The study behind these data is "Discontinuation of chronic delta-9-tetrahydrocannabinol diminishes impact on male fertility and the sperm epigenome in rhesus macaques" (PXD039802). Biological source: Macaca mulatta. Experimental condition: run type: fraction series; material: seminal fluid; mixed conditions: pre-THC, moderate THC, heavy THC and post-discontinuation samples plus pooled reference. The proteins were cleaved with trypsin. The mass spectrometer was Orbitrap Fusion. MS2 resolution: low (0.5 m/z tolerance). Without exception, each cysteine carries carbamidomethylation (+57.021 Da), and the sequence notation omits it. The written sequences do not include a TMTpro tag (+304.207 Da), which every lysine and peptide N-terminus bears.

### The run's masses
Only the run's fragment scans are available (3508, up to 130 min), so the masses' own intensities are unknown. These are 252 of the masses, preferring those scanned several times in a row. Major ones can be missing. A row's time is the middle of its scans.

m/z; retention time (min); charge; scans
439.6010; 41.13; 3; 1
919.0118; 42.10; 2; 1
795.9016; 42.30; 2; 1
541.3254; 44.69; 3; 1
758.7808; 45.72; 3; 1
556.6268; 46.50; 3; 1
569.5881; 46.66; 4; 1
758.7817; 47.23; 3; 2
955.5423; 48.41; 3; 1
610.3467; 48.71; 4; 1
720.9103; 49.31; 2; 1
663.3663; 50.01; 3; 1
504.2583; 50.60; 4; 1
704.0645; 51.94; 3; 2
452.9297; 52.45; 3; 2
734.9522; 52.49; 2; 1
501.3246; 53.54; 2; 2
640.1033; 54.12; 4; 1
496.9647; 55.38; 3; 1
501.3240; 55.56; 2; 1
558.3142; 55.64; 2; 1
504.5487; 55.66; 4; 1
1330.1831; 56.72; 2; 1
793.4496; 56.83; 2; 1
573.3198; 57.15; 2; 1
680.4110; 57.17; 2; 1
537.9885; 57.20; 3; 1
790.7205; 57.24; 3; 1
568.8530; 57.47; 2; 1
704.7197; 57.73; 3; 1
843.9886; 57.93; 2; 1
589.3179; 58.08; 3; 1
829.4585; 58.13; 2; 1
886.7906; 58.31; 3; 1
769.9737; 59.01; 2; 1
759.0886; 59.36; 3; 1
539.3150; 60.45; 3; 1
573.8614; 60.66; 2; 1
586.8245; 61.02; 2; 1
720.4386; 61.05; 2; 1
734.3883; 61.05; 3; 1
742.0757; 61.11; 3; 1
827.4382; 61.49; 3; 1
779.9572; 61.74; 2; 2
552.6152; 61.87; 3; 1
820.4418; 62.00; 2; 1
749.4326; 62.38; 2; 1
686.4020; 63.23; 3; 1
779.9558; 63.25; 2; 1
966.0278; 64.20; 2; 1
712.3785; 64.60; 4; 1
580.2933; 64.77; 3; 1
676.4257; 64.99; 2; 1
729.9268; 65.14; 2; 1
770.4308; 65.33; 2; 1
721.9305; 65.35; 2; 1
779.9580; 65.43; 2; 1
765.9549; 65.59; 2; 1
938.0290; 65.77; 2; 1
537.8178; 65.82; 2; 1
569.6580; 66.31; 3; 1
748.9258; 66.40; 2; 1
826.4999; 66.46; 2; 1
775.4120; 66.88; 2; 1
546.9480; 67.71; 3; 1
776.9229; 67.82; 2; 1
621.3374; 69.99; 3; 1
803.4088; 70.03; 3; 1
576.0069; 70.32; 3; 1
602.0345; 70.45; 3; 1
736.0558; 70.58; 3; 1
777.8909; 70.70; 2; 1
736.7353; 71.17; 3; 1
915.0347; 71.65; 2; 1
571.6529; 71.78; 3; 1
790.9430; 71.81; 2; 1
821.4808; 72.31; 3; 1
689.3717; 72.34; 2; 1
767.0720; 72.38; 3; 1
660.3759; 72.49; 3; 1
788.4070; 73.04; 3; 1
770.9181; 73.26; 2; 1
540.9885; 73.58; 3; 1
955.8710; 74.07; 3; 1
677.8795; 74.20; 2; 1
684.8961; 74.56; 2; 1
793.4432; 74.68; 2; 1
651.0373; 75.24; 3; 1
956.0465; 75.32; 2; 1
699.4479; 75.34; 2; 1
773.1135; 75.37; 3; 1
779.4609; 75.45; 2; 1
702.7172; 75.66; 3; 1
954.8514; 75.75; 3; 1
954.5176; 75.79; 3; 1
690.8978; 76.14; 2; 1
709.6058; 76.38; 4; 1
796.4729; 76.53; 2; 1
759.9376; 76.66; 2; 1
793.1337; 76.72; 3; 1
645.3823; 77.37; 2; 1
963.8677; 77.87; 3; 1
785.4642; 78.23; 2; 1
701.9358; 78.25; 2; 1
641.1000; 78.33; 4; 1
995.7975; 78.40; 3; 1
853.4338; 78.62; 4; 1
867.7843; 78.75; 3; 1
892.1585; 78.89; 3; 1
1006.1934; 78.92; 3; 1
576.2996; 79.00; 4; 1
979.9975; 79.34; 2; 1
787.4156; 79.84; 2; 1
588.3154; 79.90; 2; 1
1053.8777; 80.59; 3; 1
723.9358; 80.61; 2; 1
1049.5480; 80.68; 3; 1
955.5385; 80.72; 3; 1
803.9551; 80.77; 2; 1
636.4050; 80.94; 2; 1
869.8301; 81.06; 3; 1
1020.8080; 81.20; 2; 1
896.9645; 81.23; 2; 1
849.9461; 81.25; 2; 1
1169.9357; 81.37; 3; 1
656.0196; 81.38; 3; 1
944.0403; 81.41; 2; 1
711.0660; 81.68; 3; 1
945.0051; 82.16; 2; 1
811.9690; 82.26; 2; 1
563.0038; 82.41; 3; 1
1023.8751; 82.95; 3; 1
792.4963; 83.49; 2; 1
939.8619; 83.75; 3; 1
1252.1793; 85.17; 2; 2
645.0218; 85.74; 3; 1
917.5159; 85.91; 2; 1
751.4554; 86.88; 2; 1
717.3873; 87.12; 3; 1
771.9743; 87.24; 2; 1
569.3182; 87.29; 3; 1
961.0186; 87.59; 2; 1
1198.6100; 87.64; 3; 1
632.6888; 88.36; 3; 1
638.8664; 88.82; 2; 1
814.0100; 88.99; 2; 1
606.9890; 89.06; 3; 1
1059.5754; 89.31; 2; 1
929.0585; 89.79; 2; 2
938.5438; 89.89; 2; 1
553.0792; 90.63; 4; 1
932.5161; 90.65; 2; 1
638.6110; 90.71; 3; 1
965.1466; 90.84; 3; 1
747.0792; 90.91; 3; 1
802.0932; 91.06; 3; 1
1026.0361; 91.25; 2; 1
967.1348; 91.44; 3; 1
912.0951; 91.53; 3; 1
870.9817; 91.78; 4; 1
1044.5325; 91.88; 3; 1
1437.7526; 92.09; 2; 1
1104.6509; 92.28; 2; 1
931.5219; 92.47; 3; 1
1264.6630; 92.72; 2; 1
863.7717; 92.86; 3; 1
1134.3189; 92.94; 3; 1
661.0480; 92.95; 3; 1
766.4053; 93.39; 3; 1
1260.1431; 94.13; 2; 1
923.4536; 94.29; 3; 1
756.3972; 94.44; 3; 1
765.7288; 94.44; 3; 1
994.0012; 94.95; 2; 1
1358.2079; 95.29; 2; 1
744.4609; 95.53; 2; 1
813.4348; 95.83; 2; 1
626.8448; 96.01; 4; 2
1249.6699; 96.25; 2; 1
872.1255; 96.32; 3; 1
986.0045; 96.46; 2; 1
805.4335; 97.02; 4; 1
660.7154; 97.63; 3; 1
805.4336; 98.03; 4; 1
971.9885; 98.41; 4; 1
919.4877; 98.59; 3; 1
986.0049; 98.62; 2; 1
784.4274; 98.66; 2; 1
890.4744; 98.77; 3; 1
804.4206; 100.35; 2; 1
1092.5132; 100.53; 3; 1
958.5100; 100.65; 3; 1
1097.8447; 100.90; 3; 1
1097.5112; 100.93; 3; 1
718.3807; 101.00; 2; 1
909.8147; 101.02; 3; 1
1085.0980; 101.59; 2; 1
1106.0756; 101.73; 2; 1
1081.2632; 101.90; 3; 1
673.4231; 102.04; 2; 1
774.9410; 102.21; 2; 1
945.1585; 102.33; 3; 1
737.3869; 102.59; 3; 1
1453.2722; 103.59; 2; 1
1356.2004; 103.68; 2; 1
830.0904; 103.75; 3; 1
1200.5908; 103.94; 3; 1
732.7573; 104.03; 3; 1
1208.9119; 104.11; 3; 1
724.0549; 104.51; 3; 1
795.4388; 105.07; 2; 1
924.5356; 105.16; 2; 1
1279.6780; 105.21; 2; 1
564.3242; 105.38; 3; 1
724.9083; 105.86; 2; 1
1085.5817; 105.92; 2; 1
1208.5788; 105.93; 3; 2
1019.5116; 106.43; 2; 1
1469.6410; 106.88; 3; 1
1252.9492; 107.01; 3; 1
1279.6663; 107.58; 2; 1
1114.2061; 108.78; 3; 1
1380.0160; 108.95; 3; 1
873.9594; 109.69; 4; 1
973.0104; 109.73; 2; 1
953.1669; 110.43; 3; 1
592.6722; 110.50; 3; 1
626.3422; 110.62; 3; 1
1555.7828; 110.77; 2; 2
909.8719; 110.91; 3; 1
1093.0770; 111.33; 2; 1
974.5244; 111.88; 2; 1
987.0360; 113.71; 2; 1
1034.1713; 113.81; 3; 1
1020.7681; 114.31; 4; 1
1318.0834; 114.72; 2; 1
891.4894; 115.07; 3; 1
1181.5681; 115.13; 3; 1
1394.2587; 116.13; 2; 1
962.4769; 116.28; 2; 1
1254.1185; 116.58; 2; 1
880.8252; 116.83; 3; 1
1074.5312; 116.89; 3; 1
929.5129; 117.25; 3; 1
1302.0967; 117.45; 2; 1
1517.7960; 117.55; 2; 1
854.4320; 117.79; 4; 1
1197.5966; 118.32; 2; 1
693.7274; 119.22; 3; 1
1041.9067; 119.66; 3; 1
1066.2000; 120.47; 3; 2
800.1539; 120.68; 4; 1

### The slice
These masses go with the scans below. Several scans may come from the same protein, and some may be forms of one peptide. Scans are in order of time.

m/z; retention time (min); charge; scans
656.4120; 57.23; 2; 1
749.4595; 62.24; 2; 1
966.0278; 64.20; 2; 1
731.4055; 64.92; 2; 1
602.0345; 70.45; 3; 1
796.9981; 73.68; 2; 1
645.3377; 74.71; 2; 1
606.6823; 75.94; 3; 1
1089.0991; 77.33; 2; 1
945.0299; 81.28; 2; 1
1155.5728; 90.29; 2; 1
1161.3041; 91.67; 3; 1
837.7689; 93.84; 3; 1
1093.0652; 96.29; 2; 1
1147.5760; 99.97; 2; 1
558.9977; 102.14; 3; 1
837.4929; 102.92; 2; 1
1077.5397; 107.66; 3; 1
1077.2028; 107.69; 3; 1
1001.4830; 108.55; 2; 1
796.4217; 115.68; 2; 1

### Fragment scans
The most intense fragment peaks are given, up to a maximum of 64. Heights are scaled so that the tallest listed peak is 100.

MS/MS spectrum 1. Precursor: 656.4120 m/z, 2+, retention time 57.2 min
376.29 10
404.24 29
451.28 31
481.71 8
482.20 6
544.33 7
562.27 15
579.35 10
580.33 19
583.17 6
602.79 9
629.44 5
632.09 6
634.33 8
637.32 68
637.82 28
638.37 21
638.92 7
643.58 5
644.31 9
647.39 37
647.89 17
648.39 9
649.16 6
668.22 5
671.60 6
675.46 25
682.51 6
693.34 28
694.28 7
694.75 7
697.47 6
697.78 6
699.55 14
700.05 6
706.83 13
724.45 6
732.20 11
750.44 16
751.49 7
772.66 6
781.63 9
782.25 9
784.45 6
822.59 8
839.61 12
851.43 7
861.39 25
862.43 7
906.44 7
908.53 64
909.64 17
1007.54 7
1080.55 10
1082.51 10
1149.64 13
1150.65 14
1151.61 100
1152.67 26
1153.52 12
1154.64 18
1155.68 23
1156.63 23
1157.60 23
Candidate sequences:
#1 VGTLGEK	near certain
Protein: Chromosome 20 C16orf89 homolog (C20H16orf89, A0A5F7Z7T4)
Matched peaks:
376.29	a1
404.24	b1
451.28	y1
544.33	b3-H2O
562.27	b3
580.33	y2
637.32	y3
647.39	prec-H2O 2+
675.46	b4
750.44	y4
751.49	y4 isotope
851.43	y5
861.39	b6
862.43	b6 isotope
908.53	y6
909.64	y6 isotope

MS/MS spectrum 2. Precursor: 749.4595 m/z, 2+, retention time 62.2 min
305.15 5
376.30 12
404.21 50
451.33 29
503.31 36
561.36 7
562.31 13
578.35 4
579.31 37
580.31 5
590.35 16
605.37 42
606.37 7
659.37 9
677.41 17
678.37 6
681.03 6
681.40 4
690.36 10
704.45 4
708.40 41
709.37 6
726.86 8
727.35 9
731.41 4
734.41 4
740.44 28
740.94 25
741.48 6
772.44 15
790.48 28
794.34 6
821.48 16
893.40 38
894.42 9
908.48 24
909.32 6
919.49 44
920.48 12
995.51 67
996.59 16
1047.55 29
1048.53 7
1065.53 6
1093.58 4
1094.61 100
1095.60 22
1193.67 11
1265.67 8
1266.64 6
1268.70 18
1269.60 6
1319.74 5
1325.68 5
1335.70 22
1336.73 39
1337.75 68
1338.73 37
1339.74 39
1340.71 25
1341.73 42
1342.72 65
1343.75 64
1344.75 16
Candidate sequences:
#1 VVSSIEQK	near certain
Protein: 14-3-3 protein zeta/delta (YWHAZ, F7HBD4)
Matched peaks:
376.30	a1
404.21	b1
451.33	y1
503.31	b2
561.36	y2-H2O
562.31	a3 or y2-NH3
579.31	y2
580.31	y2 isotope
590.35	b3
659.37	b4-H2O
677.41	b4
678.37	b4 isotope
690.36	y3-H2O
708.40	y3
709.37	y3 isotope
740.44	prec-H2O 2+
772.44	b5-H2O
790.48	b5
821.48	y4
908.48	y5
909.32	y5 isotope
919.49	b6
920.48	b6 isotope
995.51	y6
996.59	y6 isotope
1047.55	b7
1048.53	b7 isotope
1094.61	y7
1095.60	y7 isotope

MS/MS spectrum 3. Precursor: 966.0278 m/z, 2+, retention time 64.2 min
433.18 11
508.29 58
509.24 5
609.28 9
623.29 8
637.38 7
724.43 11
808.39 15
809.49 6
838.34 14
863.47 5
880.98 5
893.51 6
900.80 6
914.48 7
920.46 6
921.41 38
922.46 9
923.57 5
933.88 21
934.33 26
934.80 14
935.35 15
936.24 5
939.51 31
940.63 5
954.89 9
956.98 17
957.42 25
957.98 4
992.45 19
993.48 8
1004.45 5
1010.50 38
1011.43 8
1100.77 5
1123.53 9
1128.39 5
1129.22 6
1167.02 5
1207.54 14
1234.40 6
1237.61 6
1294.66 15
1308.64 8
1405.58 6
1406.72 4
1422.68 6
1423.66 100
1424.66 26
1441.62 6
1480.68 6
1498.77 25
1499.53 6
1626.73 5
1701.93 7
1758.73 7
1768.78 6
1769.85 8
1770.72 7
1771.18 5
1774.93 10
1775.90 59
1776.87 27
Candidate sequences:
#1 QGFGNIATNTDGK	near certain
Protein: Fibrinogen beta chain (FGB, F6UZ87)
Matched peaks:
433.18	b1
508.29	y2
509.24	y2 isotope
609.28	a3
623.29	y3
637.38	b3
724.43	y4
808.39	b5
809.49	b5 isotope
838.34	y5
893.51	a6
921.41	b6
939.51	y6
940.63	y6 isotope
956.98	prec-H2O 2+
992.45	b7 or y7-H2O
1010.50	y7
1011.43	y7 isotope
1123.53	y8
1207.54	b9
1237.61	y9
1294.66	y10
1308.64	b10
1405.58	b11-H2O
1423.66	b11
1441.62	y11
1498.77	y12

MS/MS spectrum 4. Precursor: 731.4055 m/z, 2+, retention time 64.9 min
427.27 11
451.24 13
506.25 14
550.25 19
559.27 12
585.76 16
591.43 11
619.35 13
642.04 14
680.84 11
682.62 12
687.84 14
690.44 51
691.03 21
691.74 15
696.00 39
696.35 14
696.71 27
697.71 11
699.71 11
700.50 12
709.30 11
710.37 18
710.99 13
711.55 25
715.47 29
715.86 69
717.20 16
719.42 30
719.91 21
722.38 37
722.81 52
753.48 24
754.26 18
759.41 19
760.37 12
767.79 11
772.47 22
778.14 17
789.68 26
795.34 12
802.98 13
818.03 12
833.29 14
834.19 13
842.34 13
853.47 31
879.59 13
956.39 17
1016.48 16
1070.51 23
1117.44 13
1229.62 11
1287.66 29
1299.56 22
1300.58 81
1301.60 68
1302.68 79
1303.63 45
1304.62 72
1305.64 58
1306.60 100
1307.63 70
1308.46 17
Candidate sequences:
#1 SNLAYYTAVR	near certain
Protein: Contactin 3 (CNTN3, F7HRQ9)
Matched peaks:
506.25	b2
591.43	a3
619.35	b3
690.44	b4
722.81	prec-H2O 2+
772.47	y6
853.47	b5
956.39	y8
1016.48	b6
1070.51	y9
1117.44	b7
1287.66	b9

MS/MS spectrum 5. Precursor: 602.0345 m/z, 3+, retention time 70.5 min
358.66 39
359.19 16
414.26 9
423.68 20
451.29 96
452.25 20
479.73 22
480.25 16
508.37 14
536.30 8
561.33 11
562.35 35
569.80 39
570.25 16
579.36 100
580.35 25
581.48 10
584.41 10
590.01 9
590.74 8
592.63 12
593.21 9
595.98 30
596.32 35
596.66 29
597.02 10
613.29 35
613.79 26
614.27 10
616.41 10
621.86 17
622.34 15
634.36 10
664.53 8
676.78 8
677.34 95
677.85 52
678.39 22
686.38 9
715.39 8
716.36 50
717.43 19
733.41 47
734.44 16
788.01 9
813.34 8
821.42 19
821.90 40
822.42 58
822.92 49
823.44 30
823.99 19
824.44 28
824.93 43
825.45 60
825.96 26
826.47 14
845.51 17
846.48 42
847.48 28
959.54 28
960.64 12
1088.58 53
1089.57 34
Candidate sequences:
#1 EVTVLLEHQK	near certain
Protein: Desmocollin 3 (DSC3, F7DB50)
Matched peaks:
358.66	y3 2+
451.29	y1
452.25	y1 isotope
479.73	y5 2+
561.33	y2-H2O
579.36	y2
580.35	y2 isotope
596.32	prec-H2O 3+
613.29	b8 2+
634.36	b3
677.34	b9 2+
686.38	y9 2+
715.39	b4-H2O
716.36	y3
717.43	y3 isotope
733.41	b4
734.44	b4 isotope
845.51	y4
846.48	b5
847.48	b5 isotope
959.54	b6
960.64	b6 isotope
1088.58	b7
1089.57	b7 isotope

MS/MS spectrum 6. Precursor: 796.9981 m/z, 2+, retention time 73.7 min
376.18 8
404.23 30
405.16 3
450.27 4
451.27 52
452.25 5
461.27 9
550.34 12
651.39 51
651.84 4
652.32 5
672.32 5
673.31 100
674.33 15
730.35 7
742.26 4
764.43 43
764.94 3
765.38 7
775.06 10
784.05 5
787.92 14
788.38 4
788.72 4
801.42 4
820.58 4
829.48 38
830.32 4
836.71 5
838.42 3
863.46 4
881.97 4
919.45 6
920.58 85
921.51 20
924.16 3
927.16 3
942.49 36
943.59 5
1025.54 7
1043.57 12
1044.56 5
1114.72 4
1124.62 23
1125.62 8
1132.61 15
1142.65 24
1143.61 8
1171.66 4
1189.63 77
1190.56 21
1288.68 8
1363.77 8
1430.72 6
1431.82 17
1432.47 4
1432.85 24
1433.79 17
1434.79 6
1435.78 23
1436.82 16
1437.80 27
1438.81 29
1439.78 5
Candidate sequences:
#1 VGPDGVITVK	near certain
Protein: Cadherin-1 (CDH1, F7H4U0)
Matched peaks:
376.18	a1
404.23	b1
405.16	b1 isotope
451.27	y1
452.25	y1 isotope
461.27	b2
550.34	y2
651.39	y3
673.31	b4
674.33	b4 isotope
730.35	b5
764.43	y4
787.92	prec-H2O 2+
801.42	a6
829.48	b6
830.32	b6 isotope
863.46	y5
920.58	y6
921.51	y6 isotope
942.49	b7
943.59	b7 isotope
1025.54	b8-H2O
1043.57	b8
1044.56	b8 isotope
1124.62	b9-H2O
1125.62	b9-H2O isotope
1132.61	y8
1142.65	b9
1143.61	b9 isotope
1171.66	y9-H2O
1189.63	y9
1190.56	y9 isotope

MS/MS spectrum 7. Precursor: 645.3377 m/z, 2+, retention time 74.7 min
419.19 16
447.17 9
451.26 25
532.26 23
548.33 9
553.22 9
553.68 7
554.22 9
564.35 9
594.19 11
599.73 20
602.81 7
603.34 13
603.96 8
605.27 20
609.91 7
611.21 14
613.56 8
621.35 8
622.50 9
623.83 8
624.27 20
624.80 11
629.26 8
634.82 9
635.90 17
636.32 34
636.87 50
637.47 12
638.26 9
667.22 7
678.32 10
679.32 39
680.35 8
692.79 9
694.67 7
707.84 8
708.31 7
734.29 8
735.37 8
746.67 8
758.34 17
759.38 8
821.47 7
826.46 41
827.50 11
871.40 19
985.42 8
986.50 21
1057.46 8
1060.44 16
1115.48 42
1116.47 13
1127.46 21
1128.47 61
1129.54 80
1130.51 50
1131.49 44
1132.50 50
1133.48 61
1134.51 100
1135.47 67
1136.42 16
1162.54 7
Candidate sequences:
#1 NLFFCER	near certain
Protein: Cadherin-1 (CDH1, F7H4U0)
Matched peaks:
419.19	b1
447.17	y3-NH3
532.26	b2
594.19	y4-NH3
611.21	y4
636.32	prec-H2O 2+
679.32	b3
680.35	b3 isotope
758.34	y5
759.38	y5 isotope
826.46	b4
827.50	b4 isotope
871.40	y6
986.50	b5
1115.48	b6
1116.47	b6 isotope

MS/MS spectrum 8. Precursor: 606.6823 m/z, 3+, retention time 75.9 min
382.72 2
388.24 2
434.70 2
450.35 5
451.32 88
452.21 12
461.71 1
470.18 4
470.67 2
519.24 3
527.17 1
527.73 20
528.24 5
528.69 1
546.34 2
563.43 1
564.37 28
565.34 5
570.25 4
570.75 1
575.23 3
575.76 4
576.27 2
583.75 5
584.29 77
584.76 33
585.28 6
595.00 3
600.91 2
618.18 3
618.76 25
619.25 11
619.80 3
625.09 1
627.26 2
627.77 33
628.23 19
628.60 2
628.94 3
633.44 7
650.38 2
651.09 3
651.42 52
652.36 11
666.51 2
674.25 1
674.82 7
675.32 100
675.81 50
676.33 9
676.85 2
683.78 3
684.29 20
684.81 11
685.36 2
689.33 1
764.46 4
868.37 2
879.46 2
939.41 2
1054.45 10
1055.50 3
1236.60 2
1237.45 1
Candidate sequences:
#1 TSNFNADISLK	near certain
Protein: Complement component C9 (C9, F7GRY2)
Matched peaks:
451.32	y1
452.21	y1 isotope
470.18	b6 2+
527.73	b7 2+
546.34	y2-H2O
564.37	y2
565.34	y2 isotope
575.23	b8-H2O 2+
584.29	b8 2+
618.76	b9-H2O 2+
627.77	b9 2+
633.44	y3-H2O
651.42	y3
652.36	y3 isotope
675.32	b10-H2O 2+
684.29	b10 2+
764.46	y4
1054.45	b7
1055.50	b7 isotope

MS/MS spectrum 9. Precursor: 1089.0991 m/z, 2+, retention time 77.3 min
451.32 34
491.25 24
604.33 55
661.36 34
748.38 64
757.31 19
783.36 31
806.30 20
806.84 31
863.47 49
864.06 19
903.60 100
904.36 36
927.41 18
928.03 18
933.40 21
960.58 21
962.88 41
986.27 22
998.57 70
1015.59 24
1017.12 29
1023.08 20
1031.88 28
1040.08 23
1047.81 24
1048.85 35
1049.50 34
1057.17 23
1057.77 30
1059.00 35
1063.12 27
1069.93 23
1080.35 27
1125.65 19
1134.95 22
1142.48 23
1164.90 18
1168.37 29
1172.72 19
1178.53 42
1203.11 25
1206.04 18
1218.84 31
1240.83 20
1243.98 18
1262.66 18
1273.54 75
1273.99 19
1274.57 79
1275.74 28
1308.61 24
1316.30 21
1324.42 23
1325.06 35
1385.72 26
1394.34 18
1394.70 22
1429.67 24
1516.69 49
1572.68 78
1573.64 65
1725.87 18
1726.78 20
Candidate sequences:
#1 YISDGQCTSISPLK	very likely
Protein: Sclerostin domain-containing protein 1 (SOSTDC1, G7MLR8)
Matched peaks:
451.32	y1
661.36	y3
748.38	y4
783.36	b4
1049.50	y7
1080.35	prec-H2O 2+
1394.70	y10
1429.67	b10
1516.69	b11

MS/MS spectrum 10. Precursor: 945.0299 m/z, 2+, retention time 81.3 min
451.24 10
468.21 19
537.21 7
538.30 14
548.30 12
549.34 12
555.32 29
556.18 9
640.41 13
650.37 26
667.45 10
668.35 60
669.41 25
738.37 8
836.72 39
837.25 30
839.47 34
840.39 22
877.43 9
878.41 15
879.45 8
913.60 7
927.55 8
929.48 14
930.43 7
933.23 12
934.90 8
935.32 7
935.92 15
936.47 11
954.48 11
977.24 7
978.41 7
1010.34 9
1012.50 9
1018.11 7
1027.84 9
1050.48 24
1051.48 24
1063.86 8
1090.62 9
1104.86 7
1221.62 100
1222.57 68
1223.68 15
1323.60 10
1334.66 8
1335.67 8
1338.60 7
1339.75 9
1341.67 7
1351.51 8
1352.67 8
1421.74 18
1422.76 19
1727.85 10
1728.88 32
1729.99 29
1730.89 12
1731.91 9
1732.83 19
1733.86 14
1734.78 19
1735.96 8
Candidate sequences:
#1 YSLPGLDTAESK	near certain
Protein: Chromosome 20 C16orf89 homolog (C20H16orf89, A0A5F7Z7T4)
Matched peaks:
451.24	y1
468.21	b1
537.21	b2-H2O
538.30	y2
555.32	b2
556.18	b2 isotope
640.41	a3
650.37	b3-H2O or y3-NH3
667.45	y3
668.35	b3
669.41	b3 isotope
738.37	y4
839.47	y5
840.39	y5 isotope
935.92	prec-H2O 2+
954.48	y6
1050.48	b7 or y7-NH3
1221.62	y9
1421.74	y11
1422.76	y11 isotope

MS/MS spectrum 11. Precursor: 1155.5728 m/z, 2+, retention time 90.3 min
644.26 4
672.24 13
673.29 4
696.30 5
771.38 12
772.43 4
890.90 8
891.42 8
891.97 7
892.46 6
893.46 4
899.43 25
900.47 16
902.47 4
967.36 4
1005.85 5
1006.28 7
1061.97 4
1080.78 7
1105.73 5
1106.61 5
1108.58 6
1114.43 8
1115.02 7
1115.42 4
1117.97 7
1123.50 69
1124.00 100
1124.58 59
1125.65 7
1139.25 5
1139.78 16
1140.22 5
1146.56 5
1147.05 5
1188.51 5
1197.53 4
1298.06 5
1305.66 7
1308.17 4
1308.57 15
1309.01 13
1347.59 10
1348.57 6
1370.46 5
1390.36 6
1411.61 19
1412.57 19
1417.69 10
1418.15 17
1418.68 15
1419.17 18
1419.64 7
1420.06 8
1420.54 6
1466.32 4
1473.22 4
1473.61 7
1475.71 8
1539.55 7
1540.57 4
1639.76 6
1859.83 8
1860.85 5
Candidate sequences:
#1 GYFVQPTVFSNVTDEM(ox)R	very likely
Protein: aldehyde dehydrogenase (NAD(+)) (ALDH1A1, A0A5F7ZL92)
Matched peaks:
644.26	a3
672.24	b3
673.29	b3 isotope
771.38	b4
772.43	b4 isotope
899.43	b5
900.47	b5 isotope
967.36	y8
1114.43	y9
1146.56	prec-H2O 2+
1411.61	y12
1412.57	y12 isotope
1859.83	b14
1860.85	b14 isotope

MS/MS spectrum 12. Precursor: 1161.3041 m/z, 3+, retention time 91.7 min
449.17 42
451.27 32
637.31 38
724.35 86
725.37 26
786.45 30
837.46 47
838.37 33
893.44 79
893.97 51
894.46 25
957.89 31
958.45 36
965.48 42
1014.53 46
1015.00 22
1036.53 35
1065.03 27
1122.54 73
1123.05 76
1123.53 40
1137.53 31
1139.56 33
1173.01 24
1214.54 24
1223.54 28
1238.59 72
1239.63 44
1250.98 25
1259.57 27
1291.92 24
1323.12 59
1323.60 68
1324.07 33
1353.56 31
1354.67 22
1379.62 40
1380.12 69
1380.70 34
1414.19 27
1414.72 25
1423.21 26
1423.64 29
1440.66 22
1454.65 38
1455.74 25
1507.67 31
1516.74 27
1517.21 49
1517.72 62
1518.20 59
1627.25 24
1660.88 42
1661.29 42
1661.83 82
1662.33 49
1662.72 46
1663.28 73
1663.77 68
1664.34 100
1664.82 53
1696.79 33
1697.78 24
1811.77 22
Candidate sequences:
#1 GSPGPPENVKVDEITDTTAQLSWK	near certain
Protein: Contactin 3 (CNTN3, F7HRQ9)
Matched peaks:
449.17	b2
451.27	y1
637.31	y2
724.35	y3
725.37	y3 isotope
786.45	b10 2+
837.46	y4
893.44	b12 2+
958.45	b13 2+
965.48	y5
1014.53	b14 2+
1036.53	y6
1065.03	b15 2+
1123.05	b16 2+
1137.53	y7
1139.56	b9
1173.01	b17 2+
1214.54	b18-H2O 2+
1223.54	b18 2+
1238.59	y8
1239.63	y8 isotope
1259.57	b19 2+
1323.60	b20 2+
1353.56	y9
1354.67	y9 isotope
1380.12	b21 2+
1414.19	b22-H2O 2+
1423.64	b22 2+
1440.66	y20 2+
1454.65	y10
1455.74	y10 isotope
1516.74	b23 2+
1517.72	y22 2+
1696.79	y12
1697.78	y12 isotope
1811.77	y13

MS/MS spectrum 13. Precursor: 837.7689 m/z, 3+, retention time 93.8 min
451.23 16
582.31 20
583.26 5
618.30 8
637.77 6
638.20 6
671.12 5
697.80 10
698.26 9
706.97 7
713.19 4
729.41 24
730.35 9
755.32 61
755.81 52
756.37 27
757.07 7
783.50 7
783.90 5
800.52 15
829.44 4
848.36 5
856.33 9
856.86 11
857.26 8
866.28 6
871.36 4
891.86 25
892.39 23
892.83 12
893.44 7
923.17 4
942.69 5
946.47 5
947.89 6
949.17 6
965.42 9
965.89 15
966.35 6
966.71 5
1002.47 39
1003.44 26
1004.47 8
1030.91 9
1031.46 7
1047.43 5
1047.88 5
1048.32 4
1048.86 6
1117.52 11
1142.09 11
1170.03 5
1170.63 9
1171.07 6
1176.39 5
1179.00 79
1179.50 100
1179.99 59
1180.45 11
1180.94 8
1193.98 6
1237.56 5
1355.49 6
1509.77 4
Candidate sequences:
#1 LAEQAERYEDMAAFMK	near certain
Protein: a variant or close relative of 14-3-3 protein zeta/delta (YWHAZ, F7HBD4)
Matched peaks:
451.23	y1
582.31	y2
583.26	y2 isotope
618.30	b3
697.80	b9 2+
729.41	y3
730.35	y3 isotope
755.32	b10 2+
800.52	y4
856.86	b12 2+
871.36	y5
891.86	b13 2+
946.47	b6
965.89	b14 2+
1002.47	y6
1003.44	y6 isotope
1030.91	b15 2+
1047.43	y15 2+
1117.52	y7
1509.77	b10

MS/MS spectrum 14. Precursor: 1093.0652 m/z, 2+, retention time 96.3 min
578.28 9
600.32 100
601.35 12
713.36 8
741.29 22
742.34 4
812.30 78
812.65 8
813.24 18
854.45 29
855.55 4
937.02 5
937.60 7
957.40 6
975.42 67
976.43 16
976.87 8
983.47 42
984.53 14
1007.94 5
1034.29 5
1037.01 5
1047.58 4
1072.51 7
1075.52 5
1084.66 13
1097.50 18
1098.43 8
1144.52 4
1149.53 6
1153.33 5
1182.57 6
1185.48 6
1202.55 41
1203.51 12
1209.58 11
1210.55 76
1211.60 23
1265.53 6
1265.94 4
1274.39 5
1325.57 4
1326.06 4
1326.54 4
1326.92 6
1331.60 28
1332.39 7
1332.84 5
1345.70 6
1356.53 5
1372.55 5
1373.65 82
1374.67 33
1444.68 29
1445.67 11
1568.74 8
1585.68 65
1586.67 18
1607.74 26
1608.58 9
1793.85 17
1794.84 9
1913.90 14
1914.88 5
Candidate sequences:
#1 SWYLENIYPDSQIPR	near certain
Protein: Polypeptide N-acetylgalactosaminyltransferase (GALNT1, A0A1D5QKP2)
Matched peaks:
578.28	b2
600.32	y5
601.35	y5 isotope
713.36	a3
741.29	b3
742.34	b3 isotope
812.30	y7
854.45	b4
855.55	b4 isotope
957.40	y8-H2O
975.42	y8
976.43	y8 isotope
983.47	b5
984.53	b5 isotope
1097.50	b6
1098.43	b6 isotope
1182.57	a7
1185.48	y10-NH3
1202.55	y10
1203.51	y10 isotope
1210.55	b7
1211.60	b7 isotope
1331.60	y11
1345.70	a8
1356.53	b8-NH3
1373.65	b8
1374.67	b8 isotope
1444.68	y12
1445.67	y12 isotope
1568.74	b10-NH3
1585.68	b10
1586.67	b10 isotope
1607.74	y13
1608.58	y13 isotope
1793.85	y14
1794.84	y14 isotope
1913.90	b13
1914.88	b13 isotope

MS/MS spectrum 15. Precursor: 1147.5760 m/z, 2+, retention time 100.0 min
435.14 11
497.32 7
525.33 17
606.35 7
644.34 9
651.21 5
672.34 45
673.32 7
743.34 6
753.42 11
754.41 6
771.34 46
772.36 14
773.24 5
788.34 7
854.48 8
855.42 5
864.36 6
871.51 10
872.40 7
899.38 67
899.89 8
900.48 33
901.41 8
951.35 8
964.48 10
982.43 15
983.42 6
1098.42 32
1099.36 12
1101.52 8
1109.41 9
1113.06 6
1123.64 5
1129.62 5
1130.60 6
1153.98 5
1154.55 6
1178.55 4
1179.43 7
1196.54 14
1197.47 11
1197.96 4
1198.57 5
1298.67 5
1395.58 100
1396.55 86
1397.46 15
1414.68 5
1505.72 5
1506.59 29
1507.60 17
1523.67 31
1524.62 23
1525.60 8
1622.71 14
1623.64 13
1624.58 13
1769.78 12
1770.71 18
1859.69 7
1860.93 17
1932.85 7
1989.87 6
Compared with scan 11, this peptide measures about 15.99 Da lighter. Recurring here: that scan's b3, b4 and b5. Moved by the same mass: scan 11's y8 to 951.35, y9 to 1098.42, y12 to 1395.58.
Candidate sequences:
#1 GYFVQPTVFSNVTDEMR	near certain
Protein: aldehyde dehydrogenase (NAD(+)) (ALDH1A1, A0A5F7ZL92)
Matched peaks:
435.14	y3
497.32	a2
525.33	b2
644.34	a3
651.21	y5
672.34	b3
673.32	b3 isotope
743.34	a4
753.42	b4-H2O or y13-H2O 2+
771.34	b4
772.36	b4 isotope
864.36	y7
871.51	a5
899.38	b5
951.35	y8
1098.42	y9
1099.36	y9 isotope
1178.55	b8-H2O
1196.54	b8
1197.47	y10
1298.67	y11
1395.58	y12
1396.55	y12 isotope
1505.72	y13-H2O
1506.59	y13-NH3
1507.60	y13-NH3 isotope
1523.67	y13
1524.62	y13 isotope
1622.71	y14
1623.64	y14 isotope
1769.78	y15
1932.85	y16

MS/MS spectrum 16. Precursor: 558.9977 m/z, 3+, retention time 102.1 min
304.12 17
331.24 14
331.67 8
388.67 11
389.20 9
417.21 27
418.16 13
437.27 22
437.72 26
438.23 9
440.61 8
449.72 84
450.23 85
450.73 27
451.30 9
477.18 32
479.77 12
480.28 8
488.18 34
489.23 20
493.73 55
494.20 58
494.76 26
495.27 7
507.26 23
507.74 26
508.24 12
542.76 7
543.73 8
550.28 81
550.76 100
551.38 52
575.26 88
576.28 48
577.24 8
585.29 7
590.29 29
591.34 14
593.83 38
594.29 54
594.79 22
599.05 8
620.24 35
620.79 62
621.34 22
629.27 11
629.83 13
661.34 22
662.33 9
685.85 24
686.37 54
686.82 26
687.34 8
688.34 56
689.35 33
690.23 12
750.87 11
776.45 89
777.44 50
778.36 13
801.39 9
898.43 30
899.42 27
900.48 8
Candidate sequences:
#1 ATIADPILSALER picked at isotope +1	near certain
Protein: Chromosome 20 C16orf89 homolog (C20H16orf89, A0A5F7Z7T4)
Matched peaks:
304.12	y2
417.21	y3
437.72	b6 2+
440.61	y8-H2O 2+
450.23	y8 2+
477.18	b2
488.18	y4
494.20	b7 2+
507.74	y9 2+
542.76	y10 2+
550.76	b8 2+
575.26	y5
590.29	b3
591.34	b3 isotope
594.29	b9 2+
629.83	b10 2+
661.34	b4
662.33	b4 isotope
686.37	b11 2+
688.34	y6
689.35	y6 isotope
750.87	b12 2+
776.45	b5
777.44	b5 isotope
801.39	y7
898.43	y8

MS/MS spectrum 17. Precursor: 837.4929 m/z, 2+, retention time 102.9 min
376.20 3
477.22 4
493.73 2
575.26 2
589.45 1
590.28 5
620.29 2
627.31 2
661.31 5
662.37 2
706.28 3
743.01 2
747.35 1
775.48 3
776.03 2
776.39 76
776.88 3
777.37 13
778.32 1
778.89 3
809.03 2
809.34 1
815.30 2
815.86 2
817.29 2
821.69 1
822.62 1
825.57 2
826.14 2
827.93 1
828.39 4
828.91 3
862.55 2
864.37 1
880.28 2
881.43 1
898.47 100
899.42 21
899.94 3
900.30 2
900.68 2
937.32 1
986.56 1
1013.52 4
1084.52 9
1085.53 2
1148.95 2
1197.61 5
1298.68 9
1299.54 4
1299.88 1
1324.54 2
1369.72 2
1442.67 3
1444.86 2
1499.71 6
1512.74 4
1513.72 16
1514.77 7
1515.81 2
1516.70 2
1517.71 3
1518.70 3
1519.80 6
Candidate sequences:
#1 ATIADPILSALER	near certain
Protein: Chromosome 20 C16orf89 homolog (C20H16orf89, A0A5F7Z7T4)
Matched peaks:
376.20	b1
477.22	b2
575.26	y5
590.28	b3
661.31	b4
662.37	b4 isotope
776.39	b5
828.39	prec-H2O 2+
898.47	y8
899.42	y8 isotope
986.56	b7
1013.52	y9
1084.52	y10
1085.53	y10 isotope
1197.61	y11
1298.68	y12
1299.54	y12 isotope
1499.71	b12

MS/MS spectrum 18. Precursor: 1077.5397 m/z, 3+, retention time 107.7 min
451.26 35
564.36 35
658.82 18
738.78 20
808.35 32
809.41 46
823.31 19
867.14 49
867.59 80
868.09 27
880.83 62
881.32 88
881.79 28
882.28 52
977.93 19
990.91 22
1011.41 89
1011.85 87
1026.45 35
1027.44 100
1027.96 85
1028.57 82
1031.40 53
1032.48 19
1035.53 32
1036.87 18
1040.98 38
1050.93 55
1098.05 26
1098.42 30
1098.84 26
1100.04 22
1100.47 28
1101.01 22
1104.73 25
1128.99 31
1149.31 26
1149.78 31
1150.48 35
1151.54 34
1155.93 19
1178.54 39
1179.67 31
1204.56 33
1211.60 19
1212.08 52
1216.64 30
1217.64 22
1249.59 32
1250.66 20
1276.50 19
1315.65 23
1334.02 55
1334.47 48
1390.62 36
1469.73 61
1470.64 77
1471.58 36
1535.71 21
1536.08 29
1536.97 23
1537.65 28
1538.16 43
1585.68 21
Candidate sequences:
#1 SFSYIEFHCGIDGYVDNIEDLK picked at isotope +1	toss-up
#2 SFSYIEFHCGIDGYVDN(deam)IEDLK	long shot
Protein: Epididymal protein 3A (EDDM3A, F7AJB1), if the peptide is right
Matched peaks, assuming the first:
451.26	y1
564.36	y2
658.82	b8 2+
738.78	b9 2+
808.35	y4
823.31	b11 2+
881.32	b12 2+
990.91	b14 2+
1026.45	y15 2+
1031.40	b6
1032.48	b6 isotope
1035.53	y6
1040.98	b15 2+
1098.42	b16 2+
1100.47	y16 2+
1150.48	y7
1178.54	b7
1179.67	b7 isotope
1211.60	b18 2+
1249.59	y8
1250.66	y8 isotope
1276.50	b19 2+
1315.65	b8
1334.02	b20 2+
1390.62	b21 2+
1469.73	y10

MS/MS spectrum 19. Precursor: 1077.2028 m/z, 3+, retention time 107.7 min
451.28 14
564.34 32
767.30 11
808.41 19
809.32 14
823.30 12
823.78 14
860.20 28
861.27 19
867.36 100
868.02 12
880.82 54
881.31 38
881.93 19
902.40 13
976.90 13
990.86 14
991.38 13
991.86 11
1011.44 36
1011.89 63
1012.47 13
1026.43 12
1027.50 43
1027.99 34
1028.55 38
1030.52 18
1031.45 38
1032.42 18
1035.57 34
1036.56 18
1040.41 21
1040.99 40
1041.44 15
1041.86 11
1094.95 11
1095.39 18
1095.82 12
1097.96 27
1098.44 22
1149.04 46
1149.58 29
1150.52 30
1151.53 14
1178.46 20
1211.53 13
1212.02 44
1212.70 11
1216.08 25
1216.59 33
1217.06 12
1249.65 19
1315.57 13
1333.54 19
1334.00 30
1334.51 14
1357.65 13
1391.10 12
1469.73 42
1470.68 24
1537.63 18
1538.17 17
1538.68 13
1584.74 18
Candidate sequences:
#1 SFSYIEFHCGIDGYVDNIEDLK	near certain
Protein: Epididymal protein 3A (EDDM3A, F7AJB1)
Matched peaks:
451.28	y1
564.34	y2
767.30	b10 2+
808.41	y4
823.30	b11 2+
880.82	b12 2+
902.40	b5
990.86	b14 2+
1026.43	y15 2+
1031.45	b6
1032.42	b6 isotope
1035.57	y6
1036.56	y6 isotope
1040.99	b15 2+
1097.96	b16 2+
1150.52	y7 or a7
1178.46	b7
1212.02	b18 2+
1249.65	y8
1315.57	b8
1333.54	b20 2+
1469.73	y10
1470.68	y10 isotope
1584.74	y11

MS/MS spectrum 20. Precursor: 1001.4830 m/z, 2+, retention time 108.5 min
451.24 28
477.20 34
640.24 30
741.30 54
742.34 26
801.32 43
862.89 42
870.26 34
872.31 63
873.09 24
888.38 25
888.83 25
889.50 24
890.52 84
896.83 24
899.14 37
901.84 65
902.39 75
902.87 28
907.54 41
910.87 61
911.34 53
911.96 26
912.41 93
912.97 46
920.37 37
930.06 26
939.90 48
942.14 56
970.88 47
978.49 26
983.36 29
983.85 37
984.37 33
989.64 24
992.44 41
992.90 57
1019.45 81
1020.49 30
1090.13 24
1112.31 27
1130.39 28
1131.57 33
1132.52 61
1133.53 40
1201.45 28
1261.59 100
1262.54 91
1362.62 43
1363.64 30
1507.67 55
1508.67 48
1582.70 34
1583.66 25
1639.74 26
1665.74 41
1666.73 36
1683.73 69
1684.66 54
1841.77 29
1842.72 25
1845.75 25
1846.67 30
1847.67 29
Candidate sequences:
#1 GEYFAFLETYGTHY	near certain
Protein: Complement component C9 (C9, F7GRY2)
Matched peaks:
477.20	y4
640.24	y5
741.30	y6
742.34	y6 isotope
801.32	b4
870.26	y7
872.31	b5
910.87	b13 2+
983.36	y8
992.44	prec-H2O 2+
1019.45	b6
1020.49	b6 isotope
1130.39	y9
1132.52	b7
1133.53	b7 isotope
1201.45	y10
1261.59	b8
1262.54	b8 isotope
1362.62	b9
1363.64	b9 isotope
1507.67	b10-H2O
1508.67	b10-H2O isotope
1582.70	b11
1583.66	b11 isotope
1665.74	b12-H2O
1666.73	b12-H2O isotope
1683.73	b12
1684.66	b12 isotope

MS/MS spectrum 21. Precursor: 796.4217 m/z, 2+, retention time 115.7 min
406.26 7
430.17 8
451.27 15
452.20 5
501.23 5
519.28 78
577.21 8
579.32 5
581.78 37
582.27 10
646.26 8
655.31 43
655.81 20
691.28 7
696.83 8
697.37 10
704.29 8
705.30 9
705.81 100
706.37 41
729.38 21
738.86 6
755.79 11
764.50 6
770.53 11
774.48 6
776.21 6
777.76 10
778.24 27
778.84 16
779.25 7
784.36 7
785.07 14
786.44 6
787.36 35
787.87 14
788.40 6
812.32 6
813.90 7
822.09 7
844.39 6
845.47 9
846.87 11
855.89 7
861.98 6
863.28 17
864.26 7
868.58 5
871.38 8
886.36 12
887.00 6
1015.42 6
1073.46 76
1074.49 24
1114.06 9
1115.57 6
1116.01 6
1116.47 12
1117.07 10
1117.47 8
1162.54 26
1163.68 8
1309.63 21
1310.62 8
Candidate sequences:
#1 TIPIDGNFFTY	near certain
Protein: aldehyde dehydrogenase (NAD(+)) (ALDH1A1, A0A5F7ZL92)
Matched peaks:
406.26	b1
430.17	y3
501.23	b2-H2O
519.28	b2
577.21	y4
691.28	y5
729.38	b4
787.36	prec-H2O 2+
844.39	b5
863.28	y7
864.26	y7 isotope
1015.42	b7
1073.46	y9
1074.49	y9 isotope
1162.54	b8
1163.68	b8 isotope
1309.63	b9
1310.62	b9 isotope

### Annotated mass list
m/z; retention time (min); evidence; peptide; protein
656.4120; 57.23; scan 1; VGTLGEK; C20H16orf89
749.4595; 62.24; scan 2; VVSSIEQK; YWHAZ
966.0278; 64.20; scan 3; QGFGNIATNTDGK; FGB
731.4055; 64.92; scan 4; SNLAYYTAVR; CNTN3
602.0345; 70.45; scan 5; EVTVLLEHQK; DSC3
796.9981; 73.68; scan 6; VGPDGVITVK; CDH1
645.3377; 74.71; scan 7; NLFFCER; CDH1
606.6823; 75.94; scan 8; TSNFNADISLK; Complement component C9 (F7GRY2)
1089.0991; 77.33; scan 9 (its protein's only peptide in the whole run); YISDGQCTSISPLK; SOSTDC1 (rests on one peptide)
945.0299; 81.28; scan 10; YSLPGLDTAESK; C20H16orf89
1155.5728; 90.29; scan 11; GYFVQPTVFSNVTDEM(ox)R; ALDH1A1
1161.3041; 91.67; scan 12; GSPGPPENVKVDEITDTTAQLSWK; CNTN3
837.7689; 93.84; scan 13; LAEQAERYEDMAAFMK; a variant or close relative of YWHAZ
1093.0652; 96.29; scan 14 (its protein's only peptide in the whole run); SWYLENIYPDSQIPR; GALNT1 (rests on one peptide)
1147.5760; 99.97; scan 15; GYFVQPTVFSNVTDEMR; ALDH1A1
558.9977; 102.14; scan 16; ATIADPILSALER picked at isotope +1; C20H16orf89
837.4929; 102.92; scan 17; ATIADPILSALER; C20H16orf89
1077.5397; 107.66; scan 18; SFSYIEFHCGIDGYVDNIEDLK picked at isotope +1 (uncertain); EDDM3A, if the peptide is right
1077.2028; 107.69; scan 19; SFSYIEFHCGIDGYVDNIEDLK; EDDM3A
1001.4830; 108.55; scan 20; GEYFAFLETYGTHY; Complement component C9 (F7GRY2)
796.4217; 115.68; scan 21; TIPIDGNFFTY; ALDH1A1

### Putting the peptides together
- Scans 1, 10, 16 and 17: 3 peptides of Chromosome 20 C16orf89 homolog (C20H16orf89, A0A5F7Z7T4). These scans cover residues 21-45 and 92-98 of its 424 residues.
- Scans 2 and 13: 2 peptides of 14-3-3 protein zeta/delta (YWHAZ, F7HBD4) or of its close relatives.
- Scans 4 and 12: 2 peptides of Contactin 3 (CNTN3, F7HRQ9). These scans cover residues 596-619 and 871-880 of its 1028 residues.
- Scans 6 and 7: 2 peptides of Cadherin-1 (CDH1, F7H4U0). These scans cover residues 77-86 and 599-605 of its 882 residues.
- Scans 8 and 20: 2 peptides of Complement component C9 (C9, F7GRY2). These scans cover residues 232-242 and 335-348 of its 561 residues.
- Scans 11, 15 and 21: 2 peptides of aldehyde dehydrogenase (NAD(+)) (ALDH1A1, A0A5F7ZL92). These scans cover residues 170-180 and 405-421 of its 527 residues.